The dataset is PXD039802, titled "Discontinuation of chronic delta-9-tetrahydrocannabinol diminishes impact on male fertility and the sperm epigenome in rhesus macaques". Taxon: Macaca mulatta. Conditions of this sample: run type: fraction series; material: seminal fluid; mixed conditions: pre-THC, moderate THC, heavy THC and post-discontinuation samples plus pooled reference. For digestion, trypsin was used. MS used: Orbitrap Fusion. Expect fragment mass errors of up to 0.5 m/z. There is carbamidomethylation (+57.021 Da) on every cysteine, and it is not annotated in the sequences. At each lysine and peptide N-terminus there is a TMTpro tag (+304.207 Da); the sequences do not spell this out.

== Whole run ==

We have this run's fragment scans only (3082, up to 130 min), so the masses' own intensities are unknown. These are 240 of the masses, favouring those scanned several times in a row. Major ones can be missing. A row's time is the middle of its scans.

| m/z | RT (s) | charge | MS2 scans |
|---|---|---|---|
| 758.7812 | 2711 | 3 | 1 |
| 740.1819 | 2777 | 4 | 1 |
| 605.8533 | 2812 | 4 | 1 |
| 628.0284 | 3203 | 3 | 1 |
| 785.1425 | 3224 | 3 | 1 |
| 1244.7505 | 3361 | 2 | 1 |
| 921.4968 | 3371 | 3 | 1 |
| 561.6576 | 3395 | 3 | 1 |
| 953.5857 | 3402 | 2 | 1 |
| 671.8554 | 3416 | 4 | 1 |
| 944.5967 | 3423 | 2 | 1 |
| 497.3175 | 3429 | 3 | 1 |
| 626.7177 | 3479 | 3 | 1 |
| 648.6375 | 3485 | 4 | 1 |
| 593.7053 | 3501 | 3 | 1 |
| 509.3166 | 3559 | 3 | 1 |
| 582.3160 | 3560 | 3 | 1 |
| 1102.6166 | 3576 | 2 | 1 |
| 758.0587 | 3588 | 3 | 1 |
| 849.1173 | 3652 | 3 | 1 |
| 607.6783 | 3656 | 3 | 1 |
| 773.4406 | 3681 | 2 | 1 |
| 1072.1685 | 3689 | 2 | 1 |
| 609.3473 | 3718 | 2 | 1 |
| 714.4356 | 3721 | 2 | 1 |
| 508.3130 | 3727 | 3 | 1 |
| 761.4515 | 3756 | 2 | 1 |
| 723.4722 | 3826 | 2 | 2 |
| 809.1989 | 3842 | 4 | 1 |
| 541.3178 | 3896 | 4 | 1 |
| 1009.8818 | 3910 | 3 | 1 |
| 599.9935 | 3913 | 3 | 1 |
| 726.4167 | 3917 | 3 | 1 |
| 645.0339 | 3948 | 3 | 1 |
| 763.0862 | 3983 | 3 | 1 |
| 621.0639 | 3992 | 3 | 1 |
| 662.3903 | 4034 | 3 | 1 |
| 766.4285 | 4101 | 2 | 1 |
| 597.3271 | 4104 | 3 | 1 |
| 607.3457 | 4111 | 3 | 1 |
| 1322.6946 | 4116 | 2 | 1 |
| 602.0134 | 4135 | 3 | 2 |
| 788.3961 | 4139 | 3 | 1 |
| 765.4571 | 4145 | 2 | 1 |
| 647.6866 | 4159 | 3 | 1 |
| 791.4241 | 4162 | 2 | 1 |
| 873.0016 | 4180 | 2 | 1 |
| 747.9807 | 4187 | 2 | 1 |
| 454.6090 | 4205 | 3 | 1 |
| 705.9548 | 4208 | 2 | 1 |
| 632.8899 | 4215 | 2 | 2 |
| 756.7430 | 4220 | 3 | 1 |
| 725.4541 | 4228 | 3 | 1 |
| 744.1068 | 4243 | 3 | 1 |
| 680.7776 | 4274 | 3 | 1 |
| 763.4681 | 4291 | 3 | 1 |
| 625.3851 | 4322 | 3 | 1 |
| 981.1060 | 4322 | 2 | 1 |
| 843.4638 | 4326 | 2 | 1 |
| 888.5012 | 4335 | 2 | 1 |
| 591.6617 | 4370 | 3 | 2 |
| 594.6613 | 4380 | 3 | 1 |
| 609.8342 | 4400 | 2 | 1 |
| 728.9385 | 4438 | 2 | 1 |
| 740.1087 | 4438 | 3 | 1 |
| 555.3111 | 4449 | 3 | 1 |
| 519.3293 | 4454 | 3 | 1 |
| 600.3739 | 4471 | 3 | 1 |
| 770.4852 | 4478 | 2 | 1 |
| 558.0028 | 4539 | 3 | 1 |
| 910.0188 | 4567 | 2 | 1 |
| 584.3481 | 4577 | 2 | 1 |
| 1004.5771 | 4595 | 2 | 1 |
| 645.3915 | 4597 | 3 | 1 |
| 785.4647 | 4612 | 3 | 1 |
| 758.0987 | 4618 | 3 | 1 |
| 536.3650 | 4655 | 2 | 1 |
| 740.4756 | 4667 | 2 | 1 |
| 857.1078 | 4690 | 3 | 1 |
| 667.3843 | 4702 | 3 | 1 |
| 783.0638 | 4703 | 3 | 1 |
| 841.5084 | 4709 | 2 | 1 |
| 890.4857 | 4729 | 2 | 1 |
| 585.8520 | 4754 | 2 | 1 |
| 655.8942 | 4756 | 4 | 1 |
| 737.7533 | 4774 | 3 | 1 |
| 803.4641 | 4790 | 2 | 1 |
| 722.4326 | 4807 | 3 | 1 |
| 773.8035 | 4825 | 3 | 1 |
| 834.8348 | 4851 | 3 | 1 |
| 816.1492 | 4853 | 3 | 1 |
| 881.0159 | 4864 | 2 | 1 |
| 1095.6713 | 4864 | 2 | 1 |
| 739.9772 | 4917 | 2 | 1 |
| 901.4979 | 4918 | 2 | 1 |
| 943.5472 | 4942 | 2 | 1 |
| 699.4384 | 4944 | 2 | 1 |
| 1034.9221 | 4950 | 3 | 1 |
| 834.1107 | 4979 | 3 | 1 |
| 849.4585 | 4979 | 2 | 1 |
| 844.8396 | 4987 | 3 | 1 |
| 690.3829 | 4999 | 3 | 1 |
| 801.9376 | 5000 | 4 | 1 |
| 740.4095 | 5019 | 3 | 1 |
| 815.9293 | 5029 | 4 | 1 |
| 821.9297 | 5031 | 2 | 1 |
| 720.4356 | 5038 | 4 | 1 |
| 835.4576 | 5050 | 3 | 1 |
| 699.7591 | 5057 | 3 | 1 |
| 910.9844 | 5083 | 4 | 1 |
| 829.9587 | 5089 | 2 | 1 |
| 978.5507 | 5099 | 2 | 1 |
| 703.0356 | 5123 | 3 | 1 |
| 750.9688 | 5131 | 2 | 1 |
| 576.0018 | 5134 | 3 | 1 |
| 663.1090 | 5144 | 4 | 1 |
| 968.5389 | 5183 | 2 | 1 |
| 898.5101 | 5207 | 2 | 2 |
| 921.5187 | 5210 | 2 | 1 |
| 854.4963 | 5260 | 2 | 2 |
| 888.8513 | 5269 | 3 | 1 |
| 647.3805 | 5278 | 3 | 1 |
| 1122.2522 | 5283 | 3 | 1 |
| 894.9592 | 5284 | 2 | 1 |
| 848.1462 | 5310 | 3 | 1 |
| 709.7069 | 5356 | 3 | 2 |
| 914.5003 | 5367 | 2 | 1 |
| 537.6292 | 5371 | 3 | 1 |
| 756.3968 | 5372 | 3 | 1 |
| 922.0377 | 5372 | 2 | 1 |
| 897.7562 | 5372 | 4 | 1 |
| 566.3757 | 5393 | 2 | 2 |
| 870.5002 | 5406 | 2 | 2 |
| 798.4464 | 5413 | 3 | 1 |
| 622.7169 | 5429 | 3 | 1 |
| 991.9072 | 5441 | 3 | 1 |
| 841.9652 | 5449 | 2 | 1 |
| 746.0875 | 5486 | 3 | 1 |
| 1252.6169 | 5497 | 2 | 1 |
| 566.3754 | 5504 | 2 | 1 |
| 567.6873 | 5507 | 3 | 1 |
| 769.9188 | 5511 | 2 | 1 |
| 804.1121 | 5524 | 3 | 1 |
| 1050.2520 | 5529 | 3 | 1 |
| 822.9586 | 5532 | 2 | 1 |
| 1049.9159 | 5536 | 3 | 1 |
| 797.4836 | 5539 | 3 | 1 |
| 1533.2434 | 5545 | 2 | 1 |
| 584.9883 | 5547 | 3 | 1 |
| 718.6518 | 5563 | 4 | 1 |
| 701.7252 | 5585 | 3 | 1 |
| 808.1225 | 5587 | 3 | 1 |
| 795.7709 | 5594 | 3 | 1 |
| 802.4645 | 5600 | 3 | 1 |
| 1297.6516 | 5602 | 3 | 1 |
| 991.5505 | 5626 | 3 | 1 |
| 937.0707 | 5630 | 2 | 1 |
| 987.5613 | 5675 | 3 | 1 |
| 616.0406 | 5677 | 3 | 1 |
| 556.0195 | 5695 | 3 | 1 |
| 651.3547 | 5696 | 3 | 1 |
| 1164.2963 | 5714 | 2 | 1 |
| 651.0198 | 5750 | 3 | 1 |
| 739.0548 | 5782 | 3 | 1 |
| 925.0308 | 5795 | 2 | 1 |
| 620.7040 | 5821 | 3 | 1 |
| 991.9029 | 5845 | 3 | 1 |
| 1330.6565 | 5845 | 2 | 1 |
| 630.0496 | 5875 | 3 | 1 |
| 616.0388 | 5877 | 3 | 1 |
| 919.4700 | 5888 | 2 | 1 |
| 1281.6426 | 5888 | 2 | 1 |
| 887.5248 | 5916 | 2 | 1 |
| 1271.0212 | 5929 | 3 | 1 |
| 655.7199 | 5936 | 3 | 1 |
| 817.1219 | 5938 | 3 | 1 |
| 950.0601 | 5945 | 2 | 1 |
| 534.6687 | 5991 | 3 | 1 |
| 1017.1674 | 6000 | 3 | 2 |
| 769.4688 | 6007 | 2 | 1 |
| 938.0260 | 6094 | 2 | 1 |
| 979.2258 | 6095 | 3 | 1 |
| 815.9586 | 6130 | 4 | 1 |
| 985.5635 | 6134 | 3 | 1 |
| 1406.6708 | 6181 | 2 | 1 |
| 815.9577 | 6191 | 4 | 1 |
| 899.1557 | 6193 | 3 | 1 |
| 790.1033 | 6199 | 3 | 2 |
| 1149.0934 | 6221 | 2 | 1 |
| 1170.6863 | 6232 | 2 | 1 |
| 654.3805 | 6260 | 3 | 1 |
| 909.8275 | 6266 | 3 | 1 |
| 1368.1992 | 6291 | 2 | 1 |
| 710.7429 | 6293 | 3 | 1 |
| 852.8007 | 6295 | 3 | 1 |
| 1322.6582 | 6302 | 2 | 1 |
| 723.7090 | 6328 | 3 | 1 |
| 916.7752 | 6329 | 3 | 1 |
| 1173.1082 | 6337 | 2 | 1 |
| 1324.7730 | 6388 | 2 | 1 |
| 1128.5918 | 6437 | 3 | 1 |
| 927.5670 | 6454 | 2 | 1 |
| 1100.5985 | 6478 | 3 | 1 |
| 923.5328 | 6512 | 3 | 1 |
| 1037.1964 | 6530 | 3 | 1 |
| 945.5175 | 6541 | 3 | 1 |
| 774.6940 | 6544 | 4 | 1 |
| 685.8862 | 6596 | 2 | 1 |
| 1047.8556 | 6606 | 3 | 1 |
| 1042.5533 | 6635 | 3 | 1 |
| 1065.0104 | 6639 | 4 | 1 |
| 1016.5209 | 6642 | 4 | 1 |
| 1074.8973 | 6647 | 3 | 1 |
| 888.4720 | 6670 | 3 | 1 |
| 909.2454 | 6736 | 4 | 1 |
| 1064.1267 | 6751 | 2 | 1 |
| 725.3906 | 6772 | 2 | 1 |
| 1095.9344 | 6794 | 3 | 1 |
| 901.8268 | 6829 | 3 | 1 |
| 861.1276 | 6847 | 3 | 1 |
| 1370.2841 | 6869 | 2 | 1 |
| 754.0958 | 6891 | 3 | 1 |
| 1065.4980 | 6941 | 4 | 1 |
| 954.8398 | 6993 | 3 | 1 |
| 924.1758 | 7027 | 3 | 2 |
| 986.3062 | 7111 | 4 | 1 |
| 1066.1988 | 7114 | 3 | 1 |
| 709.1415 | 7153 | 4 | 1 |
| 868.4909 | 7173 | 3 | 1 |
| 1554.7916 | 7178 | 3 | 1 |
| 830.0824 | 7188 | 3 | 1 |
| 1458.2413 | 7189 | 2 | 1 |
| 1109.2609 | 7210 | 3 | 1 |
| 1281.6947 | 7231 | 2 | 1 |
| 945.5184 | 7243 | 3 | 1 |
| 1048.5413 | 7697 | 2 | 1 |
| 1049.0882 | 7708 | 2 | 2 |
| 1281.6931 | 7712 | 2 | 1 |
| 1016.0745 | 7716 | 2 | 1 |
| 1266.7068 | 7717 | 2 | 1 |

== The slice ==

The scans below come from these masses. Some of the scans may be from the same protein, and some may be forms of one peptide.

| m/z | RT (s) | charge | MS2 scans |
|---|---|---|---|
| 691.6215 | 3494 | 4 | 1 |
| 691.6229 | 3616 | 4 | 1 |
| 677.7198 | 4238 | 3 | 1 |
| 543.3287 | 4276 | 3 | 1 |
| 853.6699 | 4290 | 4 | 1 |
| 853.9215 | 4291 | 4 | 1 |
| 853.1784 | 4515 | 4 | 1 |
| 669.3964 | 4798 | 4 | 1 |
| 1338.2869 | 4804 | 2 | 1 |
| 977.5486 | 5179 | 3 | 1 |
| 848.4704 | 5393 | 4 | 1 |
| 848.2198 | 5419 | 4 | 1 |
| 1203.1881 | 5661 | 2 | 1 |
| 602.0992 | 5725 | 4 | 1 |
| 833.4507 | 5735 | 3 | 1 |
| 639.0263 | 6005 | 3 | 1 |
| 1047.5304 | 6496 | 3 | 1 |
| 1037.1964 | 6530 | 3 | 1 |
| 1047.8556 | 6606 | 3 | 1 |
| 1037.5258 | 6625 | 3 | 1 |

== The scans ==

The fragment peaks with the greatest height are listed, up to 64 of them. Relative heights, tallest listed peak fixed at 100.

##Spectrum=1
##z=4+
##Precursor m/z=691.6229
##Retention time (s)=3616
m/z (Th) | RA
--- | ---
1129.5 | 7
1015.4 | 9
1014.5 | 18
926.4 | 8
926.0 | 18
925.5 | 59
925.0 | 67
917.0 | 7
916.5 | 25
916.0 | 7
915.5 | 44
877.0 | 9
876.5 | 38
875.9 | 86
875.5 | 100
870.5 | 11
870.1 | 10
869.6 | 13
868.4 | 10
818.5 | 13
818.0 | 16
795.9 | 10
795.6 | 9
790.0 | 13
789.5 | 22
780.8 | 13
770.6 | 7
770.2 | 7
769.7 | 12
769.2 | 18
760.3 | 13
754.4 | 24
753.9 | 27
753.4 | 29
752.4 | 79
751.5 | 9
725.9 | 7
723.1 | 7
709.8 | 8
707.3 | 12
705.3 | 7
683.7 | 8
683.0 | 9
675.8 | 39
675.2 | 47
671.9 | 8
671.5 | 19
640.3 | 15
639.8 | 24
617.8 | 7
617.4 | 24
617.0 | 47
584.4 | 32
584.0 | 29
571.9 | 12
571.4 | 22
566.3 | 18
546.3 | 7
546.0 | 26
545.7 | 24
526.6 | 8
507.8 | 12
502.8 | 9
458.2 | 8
Assignment: FNWYVDGAEVHHAQTKPR - confident, 99%
Source protein: a variant or close relative of Ig-like domain-containing protein (F7HL06)
Peak labels:
875.5: y13^2
752.4: b3
925.0: y14^2
617.0: y14^3
915.5: b4
584.4: y13^3
753.4: b3 M+1
753.9: y10^2
571.4: y7^2
789.5: y11^2
671.5: y15^3
1014.5: b5
566.3: b2
818.0: y12^2
1015.4: b5 M+1
1129.5: b6

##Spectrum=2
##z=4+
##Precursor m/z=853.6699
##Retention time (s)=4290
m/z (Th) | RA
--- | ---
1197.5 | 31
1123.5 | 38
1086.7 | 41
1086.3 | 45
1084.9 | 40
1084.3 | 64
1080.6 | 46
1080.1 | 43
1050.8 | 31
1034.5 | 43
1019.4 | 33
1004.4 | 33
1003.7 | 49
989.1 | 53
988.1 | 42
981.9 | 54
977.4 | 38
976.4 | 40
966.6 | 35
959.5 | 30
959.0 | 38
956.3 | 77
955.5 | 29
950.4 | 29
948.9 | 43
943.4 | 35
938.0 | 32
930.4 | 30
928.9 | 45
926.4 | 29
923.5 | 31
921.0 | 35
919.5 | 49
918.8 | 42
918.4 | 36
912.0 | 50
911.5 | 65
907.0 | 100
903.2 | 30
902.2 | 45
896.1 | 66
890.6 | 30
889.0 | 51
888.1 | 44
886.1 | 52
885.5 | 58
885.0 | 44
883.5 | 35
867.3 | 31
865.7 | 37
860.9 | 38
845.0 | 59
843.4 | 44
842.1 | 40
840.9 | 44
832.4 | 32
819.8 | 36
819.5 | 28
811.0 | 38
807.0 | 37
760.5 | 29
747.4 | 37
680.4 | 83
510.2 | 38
Assignment: WQQGNTFSCSVMHEALHNHYTQK - confident, 99%
Source protein: Ig-like domain-containing protein (F7HL06)
Peak labels:
907.0: y12^2
680.4: y3
843.4: y4
1034.5: b15^2
1080.1: y15^2
1123.5: y16^2
747.4: b3
918.4: b5

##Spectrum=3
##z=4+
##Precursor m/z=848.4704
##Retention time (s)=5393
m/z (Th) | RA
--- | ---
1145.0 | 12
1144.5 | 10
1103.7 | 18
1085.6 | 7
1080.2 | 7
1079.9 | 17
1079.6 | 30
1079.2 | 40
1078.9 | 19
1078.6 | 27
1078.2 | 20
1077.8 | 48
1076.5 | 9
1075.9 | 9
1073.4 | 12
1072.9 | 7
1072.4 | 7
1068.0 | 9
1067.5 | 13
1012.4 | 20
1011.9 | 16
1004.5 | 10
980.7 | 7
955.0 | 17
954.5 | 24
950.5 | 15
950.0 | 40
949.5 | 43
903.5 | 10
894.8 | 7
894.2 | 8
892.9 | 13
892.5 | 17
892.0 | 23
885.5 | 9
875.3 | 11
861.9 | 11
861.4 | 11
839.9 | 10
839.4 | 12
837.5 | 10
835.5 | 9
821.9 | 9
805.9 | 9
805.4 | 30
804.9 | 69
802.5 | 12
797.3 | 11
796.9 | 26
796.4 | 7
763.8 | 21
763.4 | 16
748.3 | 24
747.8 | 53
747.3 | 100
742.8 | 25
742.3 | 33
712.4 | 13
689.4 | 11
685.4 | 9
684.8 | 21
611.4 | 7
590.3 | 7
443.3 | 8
Assignment: VVSVLTVTHQDWLN[Deamidated]GKEYTCK - confident, 98%
Source protein: Ig-like domain-containing protein (F7HL06)
Peak labels:
747.3: y7^2
804.9: y8^2
949.5: b14^2
742.3: b11^2
954.5: y10^2
892.0: b13^2
684.8: b10^2
1103.7: b8
1011.9: y11^2
712.4: y3
802.5: b5
875.3: y4
689.4: b4
1004.5: y5
1144.5: y13^2
903.5: b6
835.5: b12^2
1085.6: b8-H2O
590.3: b3
611.4: y2

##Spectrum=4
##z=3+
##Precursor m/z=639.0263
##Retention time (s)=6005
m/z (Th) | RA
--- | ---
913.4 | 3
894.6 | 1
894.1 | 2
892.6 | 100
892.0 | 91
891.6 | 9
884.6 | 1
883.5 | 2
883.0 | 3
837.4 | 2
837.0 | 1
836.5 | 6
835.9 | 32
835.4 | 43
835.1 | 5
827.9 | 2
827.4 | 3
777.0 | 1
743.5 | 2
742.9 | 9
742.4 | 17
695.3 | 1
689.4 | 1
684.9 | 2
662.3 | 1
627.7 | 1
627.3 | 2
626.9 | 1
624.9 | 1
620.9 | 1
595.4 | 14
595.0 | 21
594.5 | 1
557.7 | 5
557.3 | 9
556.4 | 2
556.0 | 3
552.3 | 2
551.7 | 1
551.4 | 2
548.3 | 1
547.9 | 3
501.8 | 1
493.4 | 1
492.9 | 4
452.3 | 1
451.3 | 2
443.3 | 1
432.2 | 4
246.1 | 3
Against scan 3, this peptide measures about 1475.80 Da lighter. Recurring here: that scan's b10^2, b11^2, b12^2 and b13^2.
Assignment: VVSVLTVTHQDWLN - confident, 99%
Source protein: Ig-like domain-containing protein (F7HL06)
Peak labels:
892.0: b13^2
835.4: b12^2
742.4: b11^2
557.3: y9^2
432.2: y3
492.9: b7-H2O^2
883.0: b13-H2O^2
913.4: y7
246.1: y2
684.9: b10^2

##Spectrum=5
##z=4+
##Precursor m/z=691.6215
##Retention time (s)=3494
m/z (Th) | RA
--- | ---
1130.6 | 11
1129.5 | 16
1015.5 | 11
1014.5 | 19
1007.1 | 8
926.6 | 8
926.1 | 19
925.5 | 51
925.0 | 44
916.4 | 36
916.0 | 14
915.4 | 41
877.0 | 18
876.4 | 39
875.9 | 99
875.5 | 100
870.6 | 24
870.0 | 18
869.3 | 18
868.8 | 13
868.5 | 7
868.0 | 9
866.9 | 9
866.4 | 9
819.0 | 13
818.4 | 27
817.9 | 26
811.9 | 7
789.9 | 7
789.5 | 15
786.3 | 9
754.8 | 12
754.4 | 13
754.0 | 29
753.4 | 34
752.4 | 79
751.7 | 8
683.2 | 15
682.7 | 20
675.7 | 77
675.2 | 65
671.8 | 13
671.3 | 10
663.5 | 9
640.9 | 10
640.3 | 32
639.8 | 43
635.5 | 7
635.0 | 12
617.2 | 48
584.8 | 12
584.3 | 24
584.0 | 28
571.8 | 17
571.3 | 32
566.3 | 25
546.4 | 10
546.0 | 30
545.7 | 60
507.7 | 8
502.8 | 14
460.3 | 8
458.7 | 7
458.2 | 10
Assignment: FNWYVN[Deamidated]GAEVHHAQTKPR - probable, 95%
Source protein: a variant or close relative of Ig-like domain-containing protein (F7HL06)
Peak labels:
875.5: y13^2
752.4: b3
545.7: y12^3
617.2: y14^3
925.0: y14^2
639.8: y8^2
915.4: b4
753.4: b3 M+1
571.3: y7^2
754.0: y10^2
818.4: y12^2
566.3: b2
1014.5: b5
1129.5: b6
789.5: y11^2
916.0: b13^2 or y14-H2O^2
1130.6: b6 M+1
1015.5: b5 M+1
811.9: b11^2

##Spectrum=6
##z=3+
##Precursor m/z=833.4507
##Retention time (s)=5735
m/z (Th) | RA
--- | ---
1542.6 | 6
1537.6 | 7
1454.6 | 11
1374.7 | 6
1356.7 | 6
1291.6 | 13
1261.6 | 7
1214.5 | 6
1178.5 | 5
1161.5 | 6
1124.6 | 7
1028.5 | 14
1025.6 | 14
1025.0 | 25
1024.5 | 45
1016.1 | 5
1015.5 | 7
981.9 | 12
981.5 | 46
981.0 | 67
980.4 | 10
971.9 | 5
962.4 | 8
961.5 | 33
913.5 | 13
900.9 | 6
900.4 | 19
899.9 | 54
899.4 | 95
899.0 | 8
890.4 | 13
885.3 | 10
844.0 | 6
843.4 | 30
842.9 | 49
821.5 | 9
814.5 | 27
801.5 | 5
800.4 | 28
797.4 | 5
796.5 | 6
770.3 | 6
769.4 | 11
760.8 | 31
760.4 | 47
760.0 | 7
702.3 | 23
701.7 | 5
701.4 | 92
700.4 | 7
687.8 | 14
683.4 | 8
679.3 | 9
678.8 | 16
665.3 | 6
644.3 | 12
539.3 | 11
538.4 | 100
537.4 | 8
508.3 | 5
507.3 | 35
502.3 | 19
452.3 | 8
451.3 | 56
Assignment: TTPPVLDSDGSYFLYSK - confident, 99%
Source protein: Ig-like domain-containing protein (F7HL06)
Peak labels:
538.4: y2
899.4: y13^2 or b14^2
701.4: y3 or b4
981.0: b15^2
451.3: y1
842.9: b13^2
760.4: b12-H2O^2
1024.5: b16^2
507.3: b2
961.5: y5
800.4: b5
814.5: y4
678.8: b11-H2O^2
1028.5: b7
687.8: b11^2
890.4: b14-H2O^2 or y13-H2O^2
913.5: b6
644.3: b10^2
539.3: y2 M+1
769.4: b12^2
452.3: y1 M+1
962.4: y5 M+1
1015.5: b16-H2O^2
1124.6: y6
1537.6: b12
1356.7: b11-H2O
1374.7: b11
796.5: y4-H2O
801.5: b5 M+1
971.9: b15-H2O^2
508.3: b2 M+1

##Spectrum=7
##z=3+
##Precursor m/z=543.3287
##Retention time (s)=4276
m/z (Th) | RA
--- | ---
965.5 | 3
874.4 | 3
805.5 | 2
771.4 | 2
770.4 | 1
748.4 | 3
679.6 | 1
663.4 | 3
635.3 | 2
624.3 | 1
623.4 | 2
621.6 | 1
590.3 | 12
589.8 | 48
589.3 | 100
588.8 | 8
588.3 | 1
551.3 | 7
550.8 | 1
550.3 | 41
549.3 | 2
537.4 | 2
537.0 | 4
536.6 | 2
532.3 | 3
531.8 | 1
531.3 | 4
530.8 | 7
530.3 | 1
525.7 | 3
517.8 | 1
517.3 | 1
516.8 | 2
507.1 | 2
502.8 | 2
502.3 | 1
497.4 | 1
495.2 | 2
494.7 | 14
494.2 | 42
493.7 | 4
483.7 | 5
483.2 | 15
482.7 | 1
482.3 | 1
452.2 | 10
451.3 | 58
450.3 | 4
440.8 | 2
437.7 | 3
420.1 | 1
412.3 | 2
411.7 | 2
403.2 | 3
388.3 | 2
Assignment: STAALGCLVK - confident, 99%
Source protein: Ig-like domain-containing protein (F7HL06)
Peak labels:
589.3: b9^2
451.3: y1
550.3: y2
483.2: b7^2
452.2: y1 M+1
530.8: b8-H2O^2
403.2: b6^2
663.4: y3
965.5: b7
748.4: b5
412.3: y4^2

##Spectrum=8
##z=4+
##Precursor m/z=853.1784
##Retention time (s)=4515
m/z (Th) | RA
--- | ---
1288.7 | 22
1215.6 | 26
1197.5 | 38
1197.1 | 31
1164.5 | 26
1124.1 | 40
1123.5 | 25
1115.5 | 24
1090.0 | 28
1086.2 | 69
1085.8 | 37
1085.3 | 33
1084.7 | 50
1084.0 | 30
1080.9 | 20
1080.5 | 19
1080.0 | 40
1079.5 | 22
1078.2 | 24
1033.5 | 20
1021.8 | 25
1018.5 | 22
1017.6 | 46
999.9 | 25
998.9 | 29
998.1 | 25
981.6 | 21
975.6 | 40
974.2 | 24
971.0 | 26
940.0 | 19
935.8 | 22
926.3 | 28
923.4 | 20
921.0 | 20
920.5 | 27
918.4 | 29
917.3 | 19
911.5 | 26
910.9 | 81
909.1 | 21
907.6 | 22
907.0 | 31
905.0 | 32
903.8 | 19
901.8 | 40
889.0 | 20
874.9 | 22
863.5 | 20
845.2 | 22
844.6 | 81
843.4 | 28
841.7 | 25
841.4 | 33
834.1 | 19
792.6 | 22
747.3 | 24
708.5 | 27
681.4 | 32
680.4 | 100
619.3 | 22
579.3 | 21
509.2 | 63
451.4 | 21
Assignment: WQQGNVFSCSVMHEALHNHYTQK - confident, 99%
Source protein: a variant or close relative of Ig-like domain-containing protein (F7HL06)
Peak labels:
680.4: y3
910.9: b20^3
1017.6: b6
1080.0: y15^2
1197.5: y17^2
841.4: y11^2
681.4: y3 M+1
907.0: y12^2
918.4: b5
1090.0: b16^2
843.4: y4
708.5: y9^2
1215.6: b18^2
1164.5: b7
998.1: b14^2
1123.5: y16^2
747.3: b3
619.3: b2
1018.5: b6 M+1
579.3: y2
451.4: y1
1033.5: b15^2

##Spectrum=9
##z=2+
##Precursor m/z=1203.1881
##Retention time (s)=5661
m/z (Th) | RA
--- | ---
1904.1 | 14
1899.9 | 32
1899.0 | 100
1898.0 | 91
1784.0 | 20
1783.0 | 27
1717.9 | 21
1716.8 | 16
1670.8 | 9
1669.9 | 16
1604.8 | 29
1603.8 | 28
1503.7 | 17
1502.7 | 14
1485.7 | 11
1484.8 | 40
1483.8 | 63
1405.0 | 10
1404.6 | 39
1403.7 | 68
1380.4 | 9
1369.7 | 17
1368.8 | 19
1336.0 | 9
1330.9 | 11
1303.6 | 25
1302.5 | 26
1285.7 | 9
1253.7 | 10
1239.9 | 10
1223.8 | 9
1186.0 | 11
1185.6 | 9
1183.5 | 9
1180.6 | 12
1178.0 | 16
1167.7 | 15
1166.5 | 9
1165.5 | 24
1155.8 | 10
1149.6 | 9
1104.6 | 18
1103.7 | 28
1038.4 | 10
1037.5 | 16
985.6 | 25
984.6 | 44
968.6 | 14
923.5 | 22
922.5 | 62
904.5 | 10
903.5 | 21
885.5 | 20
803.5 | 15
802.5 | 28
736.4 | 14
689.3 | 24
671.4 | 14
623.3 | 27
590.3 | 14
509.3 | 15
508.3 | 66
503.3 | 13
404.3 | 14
Compared with scan 3, this peptide measures about 985.49 Da lighter. Shared peaks include that scan's b3, b4, b5, b6 and b8.
Assignment: VVSVLTVTHQDWLN[Deamidated]GK - confident, 99%
Source protein: Ig-like domain-containing protein (F7HL06)
Peak labels:
1899.0: b14 M+1
1898.0: b14
1403.7: y9
508.3: y2
1483.8: b11
922.5: y5
984.6: b7-H2O
1484.8: b11 M+1
1404.6: y9 M+1
1604.8: y11 M+1
1103.7: b8
802.5: b5
1603.8: y11
1783.0: b13
623.3: y3
1302.5: y8
985.6: b7-H2O M+1
1303.6: y8 M+1
1165.5: y7
689.3: b4
923.5: y5 M+1
903.5: b6
885.5: b6-H2O
1784.0: b13 M+1
1368.8: b10
1104.6: b8 M+1
1369.7: b10 M+1
1669.9: b12
1716.8: y12
1037.5: y6
509.3: y2 M+1
803.5: b5 M+1
404.3: b1
736.4: y4
671.4: b4-H2O
590.3: b3
1502.7: y10
503.3: b2
1038.4: y6 M+1
1670.8: b12 M+1
1166.5: y7 M+1

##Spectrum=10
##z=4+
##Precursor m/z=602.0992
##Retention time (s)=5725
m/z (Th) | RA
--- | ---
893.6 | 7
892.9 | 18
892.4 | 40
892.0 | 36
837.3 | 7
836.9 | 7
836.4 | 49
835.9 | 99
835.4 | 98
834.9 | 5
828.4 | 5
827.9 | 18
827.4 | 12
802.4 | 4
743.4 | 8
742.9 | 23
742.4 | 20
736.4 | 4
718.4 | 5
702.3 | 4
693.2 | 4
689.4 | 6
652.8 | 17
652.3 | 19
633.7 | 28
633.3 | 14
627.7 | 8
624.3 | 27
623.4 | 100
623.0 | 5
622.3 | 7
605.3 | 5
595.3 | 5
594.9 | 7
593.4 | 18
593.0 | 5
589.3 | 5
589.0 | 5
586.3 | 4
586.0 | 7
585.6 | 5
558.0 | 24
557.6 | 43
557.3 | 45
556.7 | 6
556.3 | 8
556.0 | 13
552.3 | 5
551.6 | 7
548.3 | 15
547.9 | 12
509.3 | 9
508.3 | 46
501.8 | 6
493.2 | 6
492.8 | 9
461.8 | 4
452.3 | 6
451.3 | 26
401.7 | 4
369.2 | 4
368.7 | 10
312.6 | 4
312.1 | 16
The same neutral mass as scan 9, in a different charge state. Recurring here: scan 9's b4, y2, y3 and y4.
Assignment: VVSVLTVTHQDWLN[Deamidated]GK - confident, 99%
Source protein: Ig-like domain-containing protein (F7HL06)
Peak labels:
623.4: y3
835.9: b12^2
508.3: y2
892.4: b13^2
624.3: y3 M+1
451.3: y1
742.4: b11^2
652.3: y8^2
312.1: y3^2
368.7: y4^2
509.3: y2 M+1
689.4: b4
452.3: y1 M+1
605.3: y3-H2O
736.4: y4

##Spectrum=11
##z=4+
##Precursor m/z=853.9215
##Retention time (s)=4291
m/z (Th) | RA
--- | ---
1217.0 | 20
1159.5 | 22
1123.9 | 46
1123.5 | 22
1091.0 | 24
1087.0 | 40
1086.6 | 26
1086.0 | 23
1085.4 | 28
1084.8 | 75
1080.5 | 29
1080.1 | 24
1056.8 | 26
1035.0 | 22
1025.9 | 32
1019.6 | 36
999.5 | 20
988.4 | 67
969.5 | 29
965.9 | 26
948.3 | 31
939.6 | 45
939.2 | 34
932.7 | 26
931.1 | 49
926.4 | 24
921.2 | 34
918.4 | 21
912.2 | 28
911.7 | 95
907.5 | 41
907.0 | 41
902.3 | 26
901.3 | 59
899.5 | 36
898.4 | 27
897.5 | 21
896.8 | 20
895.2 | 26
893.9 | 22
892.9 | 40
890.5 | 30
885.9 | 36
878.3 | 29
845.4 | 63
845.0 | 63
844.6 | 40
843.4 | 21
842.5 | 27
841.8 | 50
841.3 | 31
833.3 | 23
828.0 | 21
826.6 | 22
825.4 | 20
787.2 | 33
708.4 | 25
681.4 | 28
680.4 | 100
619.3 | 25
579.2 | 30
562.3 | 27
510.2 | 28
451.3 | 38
Assignment: WQQGNTFSCSVMHEALHNHYTQK via the M+1 peak - probable, 90%
Source protein: Ig-like domain-containing protein (F7HL06)
Peak labels:
680.4: y3
911.7: b20^3
841.8: y11^2
1123.9: y16^2
907.0: y12^2
451.3: y1
1019.6: b6
579.2: y2
890.5: a5
681.4: y3 M+1
562.3: y2-NH3
619.3: b2
708.4: y9^2
1080.1: y15^2
1091.0: b16^2
1159.5: b17^2
918.4: b5
1217.0: b18^2
825.4: y4-H2O

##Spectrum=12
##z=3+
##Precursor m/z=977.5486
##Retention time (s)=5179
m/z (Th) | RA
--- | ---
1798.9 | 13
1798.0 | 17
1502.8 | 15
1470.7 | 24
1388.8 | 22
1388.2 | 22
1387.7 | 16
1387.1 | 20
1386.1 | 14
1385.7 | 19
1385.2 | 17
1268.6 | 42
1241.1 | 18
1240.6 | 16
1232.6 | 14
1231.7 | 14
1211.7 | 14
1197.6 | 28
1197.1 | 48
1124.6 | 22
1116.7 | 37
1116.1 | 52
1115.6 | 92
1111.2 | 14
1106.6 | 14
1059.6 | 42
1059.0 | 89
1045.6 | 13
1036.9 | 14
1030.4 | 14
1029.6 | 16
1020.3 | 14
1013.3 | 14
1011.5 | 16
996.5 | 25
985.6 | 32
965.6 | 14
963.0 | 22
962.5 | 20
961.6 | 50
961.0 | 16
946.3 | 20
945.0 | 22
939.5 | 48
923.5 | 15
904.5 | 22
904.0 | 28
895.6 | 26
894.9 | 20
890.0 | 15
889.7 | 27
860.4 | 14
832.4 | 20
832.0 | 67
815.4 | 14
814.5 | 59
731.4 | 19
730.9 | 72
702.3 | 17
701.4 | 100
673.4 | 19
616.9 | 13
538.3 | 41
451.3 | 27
Relative to scan 6, the neutral mass is about 432.29 Da heavier. Shared peaks include that scan's y1, y2, y4, y5 and y6. Moved by the same mass, divided by the ion's charge: that scan's b2 to 939.5 (b3 here), b10^2 to 860.4 (b11^2 here), b11^2 to 904.0 (b12^2 here), b12^2 to 985.6 (b13^2 here), b13^2 to 1059.0 (b14^2 here).
Assignment: KTTPPVLDSDGSYFLYSK - confident, 99%
Source protein: Ig-like domain-containing protein (F7HL06)
Peak labels:
701.4: y3
1115.6: b15^2
1059.0: b14^2
730.9: b8^2
832.0: b10^2
814.5: y4
961.6: y5
939.5: b3
1197.1: b16^2
1268.6: y8
538.3: y2
985.6: b13^2
904.0: b12^2
451.3: y1
996.5: y15^2
1470.7: y10
1124.6: y6
894.9: b12-H2O^2
962.5: y5 M+1
673.4: b7^2
1241.1: b17^2
1798.0: y13
702.3: y3 M+1
815.4: y4 M+1
1211.7: y7
1231.7: b17-H2O^2
1106.6: y6-H2O or b15-H2O^2
860.4: b11^2
616.9: b6^2
1798.9: y13 M+1

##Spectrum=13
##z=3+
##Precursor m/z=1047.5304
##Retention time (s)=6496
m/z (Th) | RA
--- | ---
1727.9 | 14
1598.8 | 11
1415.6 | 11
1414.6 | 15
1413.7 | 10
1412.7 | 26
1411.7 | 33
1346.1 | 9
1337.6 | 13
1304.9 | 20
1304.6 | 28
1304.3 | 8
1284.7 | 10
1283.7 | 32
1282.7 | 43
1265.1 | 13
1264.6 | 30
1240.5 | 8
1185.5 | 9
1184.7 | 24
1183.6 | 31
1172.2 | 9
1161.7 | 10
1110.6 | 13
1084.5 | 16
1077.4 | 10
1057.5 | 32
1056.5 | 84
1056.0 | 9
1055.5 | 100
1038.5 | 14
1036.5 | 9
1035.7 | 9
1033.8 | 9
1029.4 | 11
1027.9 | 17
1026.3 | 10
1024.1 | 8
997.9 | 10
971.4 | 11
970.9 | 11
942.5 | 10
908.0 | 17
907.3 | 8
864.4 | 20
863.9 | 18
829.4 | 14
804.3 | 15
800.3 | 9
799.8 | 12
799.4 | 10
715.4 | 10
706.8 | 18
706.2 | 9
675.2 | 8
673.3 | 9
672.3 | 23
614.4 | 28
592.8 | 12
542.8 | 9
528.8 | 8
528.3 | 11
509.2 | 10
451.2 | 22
Assignment: GFYPSDIVVEWESSGQPENTYK - confident, 99%
Source protein: a variant or close relative of Ig-like domain-containing protein (F7HL06)
Peak labels:
1055.5: y6
1282.7: b9
1411.7: b10
1283.7: b9 M+1
1183.6: y7 or b8
1264.6: b20^2
614.4: y2
1412.7: b10 M+1
672.3: b3
451.2: y1
864.4: b12^2
1084.5: b7
1414.6: y10
1038.5: y6-NH3
829.4: y4
799.8: b11^2
528.3: y6^2
1415.6: y10 M+1
971.4: b6
1029.4: y15^2
509.2: b2
715.4: y3
673.3: b3 M+1
1346.1: b21^2
907.3: b13^2
1240.5: y8

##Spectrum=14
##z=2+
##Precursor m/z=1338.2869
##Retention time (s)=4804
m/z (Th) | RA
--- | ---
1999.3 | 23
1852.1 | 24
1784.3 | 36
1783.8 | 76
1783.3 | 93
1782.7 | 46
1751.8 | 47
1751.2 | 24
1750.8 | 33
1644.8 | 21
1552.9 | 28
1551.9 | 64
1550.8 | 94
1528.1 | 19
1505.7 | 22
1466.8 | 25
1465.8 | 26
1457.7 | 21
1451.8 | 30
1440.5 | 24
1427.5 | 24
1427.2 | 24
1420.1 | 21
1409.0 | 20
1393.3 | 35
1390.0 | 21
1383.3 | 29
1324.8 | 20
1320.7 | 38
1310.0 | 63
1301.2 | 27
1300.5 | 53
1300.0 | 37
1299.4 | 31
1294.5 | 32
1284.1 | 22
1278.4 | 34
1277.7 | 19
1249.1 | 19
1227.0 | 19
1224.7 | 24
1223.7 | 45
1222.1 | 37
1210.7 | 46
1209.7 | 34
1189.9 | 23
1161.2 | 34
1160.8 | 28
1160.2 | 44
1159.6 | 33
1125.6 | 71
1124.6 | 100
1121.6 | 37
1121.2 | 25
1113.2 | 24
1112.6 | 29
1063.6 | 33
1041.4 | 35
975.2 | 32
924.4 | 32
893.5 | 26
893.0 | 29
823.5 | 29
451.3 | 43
Assignment: EELTKNQVSLTCLVK via the M+1 peak - confident, 99%
Source protein: Ig-like domain-containing protein (F7HL06)
Peak labels:
1124.6: y7
1550.8: b8
1125.6: y7 M+1
1551.9: b8 M+1
1223.7: y8
451.3: y1
1121.6: y14^2
1209.7: b5
1750.8: b10
924.4: y5
1451.8: b7
823.5: y4
1465.8: y10
1466.8: y10 M+1
1852.1: b11
1224.7: y8 M+1

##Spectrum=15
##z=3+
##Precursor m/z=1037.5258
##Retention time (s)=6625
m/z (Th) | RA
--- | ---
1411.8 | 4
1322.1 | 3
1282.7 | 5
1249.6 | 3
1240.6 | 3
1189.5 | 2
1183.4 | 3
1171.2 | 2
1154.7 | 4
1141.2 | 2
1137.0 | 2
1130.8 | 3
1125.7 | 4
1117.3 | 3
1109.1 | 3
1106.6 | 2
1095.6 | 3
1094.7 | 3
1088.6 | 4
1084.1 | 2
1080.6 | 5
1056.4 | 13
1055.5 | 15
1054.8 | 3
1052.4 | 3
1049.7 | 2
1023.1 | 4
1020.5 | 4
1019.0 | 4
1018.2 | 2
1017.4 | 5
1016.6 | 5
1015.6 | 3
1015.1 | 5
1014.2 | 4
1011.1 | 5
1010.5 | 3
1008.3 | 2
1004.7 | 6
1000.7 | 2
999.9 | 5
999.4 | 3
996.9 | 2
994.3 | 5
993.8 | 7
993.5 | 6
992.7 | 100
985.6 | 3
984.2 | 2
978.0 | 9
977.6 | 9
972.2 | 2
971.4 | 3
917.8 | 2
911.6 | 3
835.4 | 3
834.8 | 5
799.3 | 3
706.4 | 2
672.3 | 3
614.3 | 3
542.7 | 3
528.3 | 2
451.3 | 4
Assignment: GFYPSDIVVEWASN[Deamidated]GQPENTYK - likely, 80%
Source protein: Ig-like domain-containing protein (F7HL06), if the peptide is right
Peak labels:
1055.5: y6
1056.4: y6 M+1
1282.7: b9
1411.8: b10
1014.2: y15^2
451.3: y1
672.3: b3
614.3: y2
1240.6: y8
971.4: b6

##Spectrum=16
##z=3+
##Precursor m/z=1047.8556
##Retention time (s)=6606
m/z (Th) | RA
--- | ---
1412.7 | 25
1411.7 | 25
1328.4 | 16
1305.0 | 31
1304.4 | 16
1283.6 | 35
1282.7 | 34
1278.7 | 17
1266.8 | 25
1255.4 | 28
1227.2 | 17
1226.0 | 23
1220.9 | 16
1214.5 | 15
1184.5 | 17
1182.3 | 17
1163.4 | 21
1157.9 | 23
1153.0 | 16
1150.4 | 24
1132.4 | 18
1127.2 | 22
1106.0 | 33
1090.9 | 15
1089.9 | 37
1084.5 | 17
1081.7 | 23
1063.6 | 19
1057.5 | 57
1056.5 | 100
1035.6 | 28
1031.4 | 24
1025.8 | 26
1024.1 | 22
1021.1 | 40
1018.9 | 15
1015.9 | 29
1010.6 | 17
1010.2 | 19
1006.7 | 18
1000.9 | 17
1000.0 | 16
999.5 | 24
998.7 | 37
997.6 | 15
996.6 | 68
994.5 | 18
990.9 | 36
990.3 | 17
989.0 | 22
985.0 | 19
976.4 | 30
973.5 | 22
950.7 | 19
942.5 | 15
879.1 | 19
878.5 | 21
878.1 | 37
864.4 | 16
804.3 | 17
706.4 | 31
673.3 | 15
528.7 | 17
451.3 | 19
Against scan 13, this peptide measures about 0.98 Da heavier. Recurring here: that scan's b7, b9, b10, b12^2, y1 and y6^2.
Assignment: GFYPSDIVVEWESSGQPEN[Deamidated]TYK - likely, 65%
Source protein: a variant or close relative of Ig-like domain-containing protein (F7HL06), if the peptide is right
Peak labels:
1056.5: y6
1057.5: y6 M+1
1282.7: b9
706.4: b10^2
1411.7: b10
1412.7: b10 M+1
451.3: y1
1184.5: y7
1084.5: b7
528.7: y6^2
864.4: b12^2

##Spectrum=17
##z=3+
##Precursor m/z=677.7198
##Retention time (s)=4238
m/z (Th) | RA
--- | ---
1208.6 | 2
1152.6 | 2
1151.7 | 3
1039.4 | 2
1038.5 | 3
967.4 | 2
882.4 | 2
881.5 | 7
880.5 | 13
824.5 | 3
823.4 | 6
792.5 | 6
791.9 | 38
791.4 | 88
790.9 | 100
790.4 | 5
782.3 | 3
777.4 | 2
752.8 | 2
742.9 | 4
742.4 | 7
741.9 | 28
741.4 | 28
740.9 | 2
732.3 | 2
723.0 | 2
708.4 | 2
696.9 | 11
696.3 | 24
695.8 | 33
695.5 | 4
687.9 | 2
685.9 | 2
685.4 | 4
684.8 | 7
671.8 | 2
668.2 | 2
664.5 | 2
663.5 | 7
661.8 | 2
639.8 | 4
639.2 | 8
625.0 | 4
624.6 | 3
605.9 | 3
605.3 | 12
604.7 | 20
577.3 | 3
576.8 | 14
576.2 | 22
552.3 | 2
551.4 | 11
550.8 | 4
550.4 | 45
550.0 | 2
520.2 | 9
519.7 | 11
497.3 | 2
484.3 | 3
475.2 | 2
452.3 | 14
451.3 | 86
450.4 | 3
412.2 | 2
Against scan 7, the neutral mass is about 403.17 Da heavier. Shared peaks include scan 7's y1, y2 and y3. Shifted by that mass, divided by the ion's charge: scan 7's b5 to 1151.7 (b9 here), b6^2 to 604.7 (b10^2 here), b7^2 to 684.8 (b11^2 here), b9^2 to 790.9 (b13^2 here).
Assignment: STSQSTAALGCLVK - confident, 99%
Source protein: Ig-like domain-containing protein (F7HL06)
Peak labels:
790.9: b13^2
451.3: y1
550.4: y2
741.4: b12^2
576.2: b9^2
604.7: b10^2
452.3: y1 M+1
880.5: y5
519.7: b8^2
663.5: y3
881.5: y5 M+1
684.8: b11^2
823.4: y4
824.5: y4 M+1
1151.7: b9
1038.5: b8
484.3: b7^2
1152.6: b9 M+1
664.5: y3 M+1
777.4: b5-H2O
1208.6: b10
967.4: b7
708.4: b4
1039.4: b8 M+1

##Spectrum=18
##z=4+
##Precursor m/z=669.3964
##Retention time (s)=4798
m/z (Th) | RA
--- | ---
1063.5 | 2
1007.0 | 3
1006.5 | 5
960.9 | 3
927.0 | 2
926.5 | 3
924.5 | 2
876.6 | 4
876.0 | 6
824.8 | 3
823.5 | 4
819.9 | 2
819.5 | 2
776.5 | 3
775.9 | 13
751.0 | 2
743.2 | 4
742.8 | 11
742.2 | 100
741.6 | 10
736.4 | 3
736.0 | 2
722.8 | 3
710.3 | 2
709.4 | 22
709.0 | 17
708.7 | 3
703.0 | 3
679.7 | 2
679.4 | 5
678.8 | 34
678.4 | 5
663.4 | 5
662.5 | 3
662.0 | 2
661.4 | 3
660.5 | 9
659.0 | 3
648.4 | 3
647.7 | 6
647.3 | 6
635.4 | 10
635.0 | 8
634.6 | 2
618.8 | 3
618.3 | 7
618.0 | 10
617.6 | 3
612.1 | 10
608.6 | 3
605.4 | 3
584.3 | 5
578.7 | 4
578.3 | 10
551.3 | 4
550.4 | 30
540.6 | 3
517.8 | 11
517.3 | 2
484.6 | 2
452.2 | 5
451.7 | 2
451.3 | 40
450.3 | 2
Assignment: EELTKNQVSLTCLVK - confident, 99%
Source protein: Ig-like domain-containing protein (F7HL06)
Peak labels:
451.3: y1
550.4: y2
775.9: b8^2
612.1: y8^2
663.4: y3
551.3: y2 M+1
823.5: y4
924.5: y5

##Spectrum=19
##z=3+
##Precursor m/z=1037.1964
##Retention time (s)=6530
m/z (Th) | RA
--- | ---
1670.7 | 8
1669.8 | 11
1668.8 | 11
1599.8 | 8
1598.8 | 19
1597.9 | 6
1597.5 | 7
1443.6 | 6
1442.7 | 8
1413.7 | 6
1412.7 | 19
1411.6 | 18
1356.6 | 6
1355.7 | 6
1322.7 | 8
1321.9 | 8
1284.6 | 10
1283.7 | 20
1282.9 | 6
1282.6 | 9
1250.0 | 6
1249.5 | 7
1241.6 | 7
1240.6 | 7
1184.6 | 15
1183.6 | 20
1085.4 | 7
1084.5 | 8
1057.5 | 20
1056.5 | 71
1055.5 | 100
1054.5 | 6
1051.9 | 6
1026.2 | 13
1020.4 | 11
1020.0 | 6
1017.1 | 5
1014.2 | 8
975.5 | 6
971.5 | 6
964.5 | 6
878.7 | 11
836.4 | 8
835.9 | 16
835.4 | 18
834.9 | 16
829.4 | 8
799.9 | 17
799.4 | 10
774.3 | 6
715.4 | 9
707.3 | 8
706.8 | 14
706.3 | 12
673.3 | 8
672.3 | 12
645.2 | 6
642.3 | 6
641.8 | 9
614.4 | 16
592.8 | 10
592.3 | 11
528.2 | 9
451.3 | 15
Assignment: GFYPSDIVVEWASNGQPENTYK - confident, 99%
Source protein: Ig-like domain-containing protein (F7HL06)
Peak labels:
1055.5: y6
1056.5: y6 M+1
1183.6: y7 or b8
1412.7: b10 M+1
1411.6: b10
835.4: b12^2
799.9: b11^2
614.4: y2
451.3: y1
672.3: b3
706.3: b10^2
1668.8: b12
1669.8: b12 M+1
878.7: b13^2
592.3: y7^2 or b8^2
1282.6: b9
528.2: y6^2
715.4: y3
641.8: b9^2
829.4: y4
1084.5: b7
1240.6: y8
1241.6: y8 M+1
1597.9: b11
971.5: b6

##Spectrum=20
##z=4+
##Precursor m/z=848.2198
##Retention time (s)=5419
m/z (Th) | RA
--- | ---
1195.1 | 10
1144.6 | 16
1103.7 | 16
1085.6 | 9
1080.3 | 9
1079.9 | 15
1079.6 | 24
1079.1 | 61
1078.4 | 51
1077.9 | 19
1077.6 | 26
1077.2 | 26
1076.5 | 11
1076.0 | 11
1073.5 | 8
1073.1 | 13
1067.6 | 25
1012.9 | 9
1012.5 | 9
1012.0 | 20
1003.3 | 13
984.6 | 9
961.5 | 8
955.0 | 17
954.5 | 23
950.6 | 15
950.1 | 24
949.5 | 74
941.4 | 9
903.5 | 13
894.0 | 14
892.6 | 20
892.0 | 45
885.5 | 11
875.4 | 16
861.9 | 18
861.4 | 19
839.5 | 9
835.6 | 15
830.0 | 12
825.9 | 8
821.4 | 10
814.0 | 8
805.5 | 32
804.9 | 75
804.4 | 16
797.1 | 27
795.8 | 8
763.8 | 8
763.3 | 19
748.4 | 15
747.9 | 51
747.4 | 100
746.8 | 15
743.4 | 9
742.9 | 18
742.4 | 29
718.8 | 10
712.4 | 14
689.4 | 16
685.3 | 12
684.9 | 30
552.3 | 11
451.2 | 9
Compared with scan 3, the neutral mass is about 1.00 Da lighter. The peaks in common include that scan's b10^2, b11^2, b12^2, b13^2, y3, y4, y7^2 and y8^2.
Assignment: VVSVLTVTHQDWLNGKEYTCK - probable, 90%
Source protein: Ig-like domain-containing protein (F7HL06)
Peak labels:
747.4: y7^2
804.9: y8^2
892.0: b13^2
684.9: b10^2
742.4: b11^2
1103.7: b8
875.4: y4
689.4: b4
835.6: b12^2
712.4: y3
903.5: b6
885.5: b6-H2O
984.6: b7-H2O
451.2: y1

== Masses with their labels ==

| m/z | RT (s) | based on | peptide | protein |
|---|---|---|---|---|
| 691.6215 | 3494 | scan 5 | FNWYVN[Deamidated]GAEVHHAQTKPR | a variant or close relative of Ig-like domain-containing protein (F7HL06) |
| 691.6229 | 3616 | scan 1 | FNWYVDGAEVHHAQTKPR | a variant or close relative of Ig-like domain-containing protein (F7HL06) |
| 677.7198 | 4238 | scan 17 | STSQSTAALGCLVK | Ig-like domain-containing protein (F7HL06) |
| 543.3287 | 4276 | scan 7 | STAALGCLVK | Ig-like domain-containing protein (F7HL06) |
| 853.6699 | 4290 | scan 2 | WQQGNTFSCSVMHEALHNHYTQK | Ig-like domain-containing protein (F7HL06) |
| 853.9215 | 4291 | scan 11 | WQQGNTFSCSVMHEALHNHYTQK via the M+1 peak | Ig-like domain-containing protein (F7HL06) |
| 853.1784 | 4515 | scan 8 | WQQGNVFSCSVMHEALHNHYTQK | a variant or close relative of Ig-like domain-containing protein (F7HL06) |
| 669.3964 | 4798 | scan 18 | EELTKNQVSLTCLVK | Ig-like domain-containing protein (F7HL06) |
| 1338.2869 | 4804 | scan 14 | EELTKNQVSLTCLVK via the M+1 peak | Ig-like domain-containing protein (F7HL06) |
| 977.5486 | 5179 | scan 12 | KTTPPVLDSDGSYFLYSK | Ig-like domain-containing protein (F7HL06) |
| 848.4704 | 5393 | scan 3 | VVSVLTVTHQDWLN[Deamidated]GKEYTCK | Ig-like domain-containing protein (F7HL06) |
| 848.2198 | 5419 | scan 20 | VVSVLTVTHQDWLNGKEYTCK | Ig-like domain-containing protein (F7HL06) |
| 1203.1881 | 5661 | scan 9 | VVSVLTVTHQDWLN[Deamidated]GK | Ig-like domain-containing protein (F7HL06) |
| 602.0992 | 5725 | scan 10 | VVSVLTVTHQDWLN[Deamidated]GK | Ig-like domain-containing protein (F7HL06) |
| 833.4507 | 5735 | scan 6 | TTPPVLDSDGSYFLYSK | Ig-like domain-containing protein (F7HL06) |
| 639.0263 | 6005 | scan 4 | VVSVLTVTHQDWLN | Ig-like domain-containing protein (F7HL06) |
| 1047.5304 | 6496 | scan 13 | GFYPSDIVVEWESSGQPENTYK | a variant or close relative of Ig-like domain-containing protein (F7HL06) |
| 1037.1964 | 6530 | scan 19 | GFYPSDIVVEWASNGQPENTYK | Ig-like domain-containing protein (F7HL06) |
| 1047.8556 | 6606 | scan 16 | GFYPSDIVVEWESSGQPEN[Deamidated]TYK (uncertain) | a variant or close relative of Ig-like domain-containing protein (F7HL06), if the peptide is right |
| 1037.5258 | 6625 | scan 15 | GFYPSDIVVEWASN[Deamidated]GQPENTYK (uncertain) | Ig-like domain-containing protein (F7HL06), if the peptide is right |

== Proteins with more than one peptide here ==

- Scans 1, 2, 3, 4, 5, 6, 7, 8, 9, 10, 11, 12, 13, 14, 17, 18, 19 and 20: 14 peptides of Ig-like domain-containing protein (F7HL06) or of its close relatives. Scans 15 and 16 may belong here too.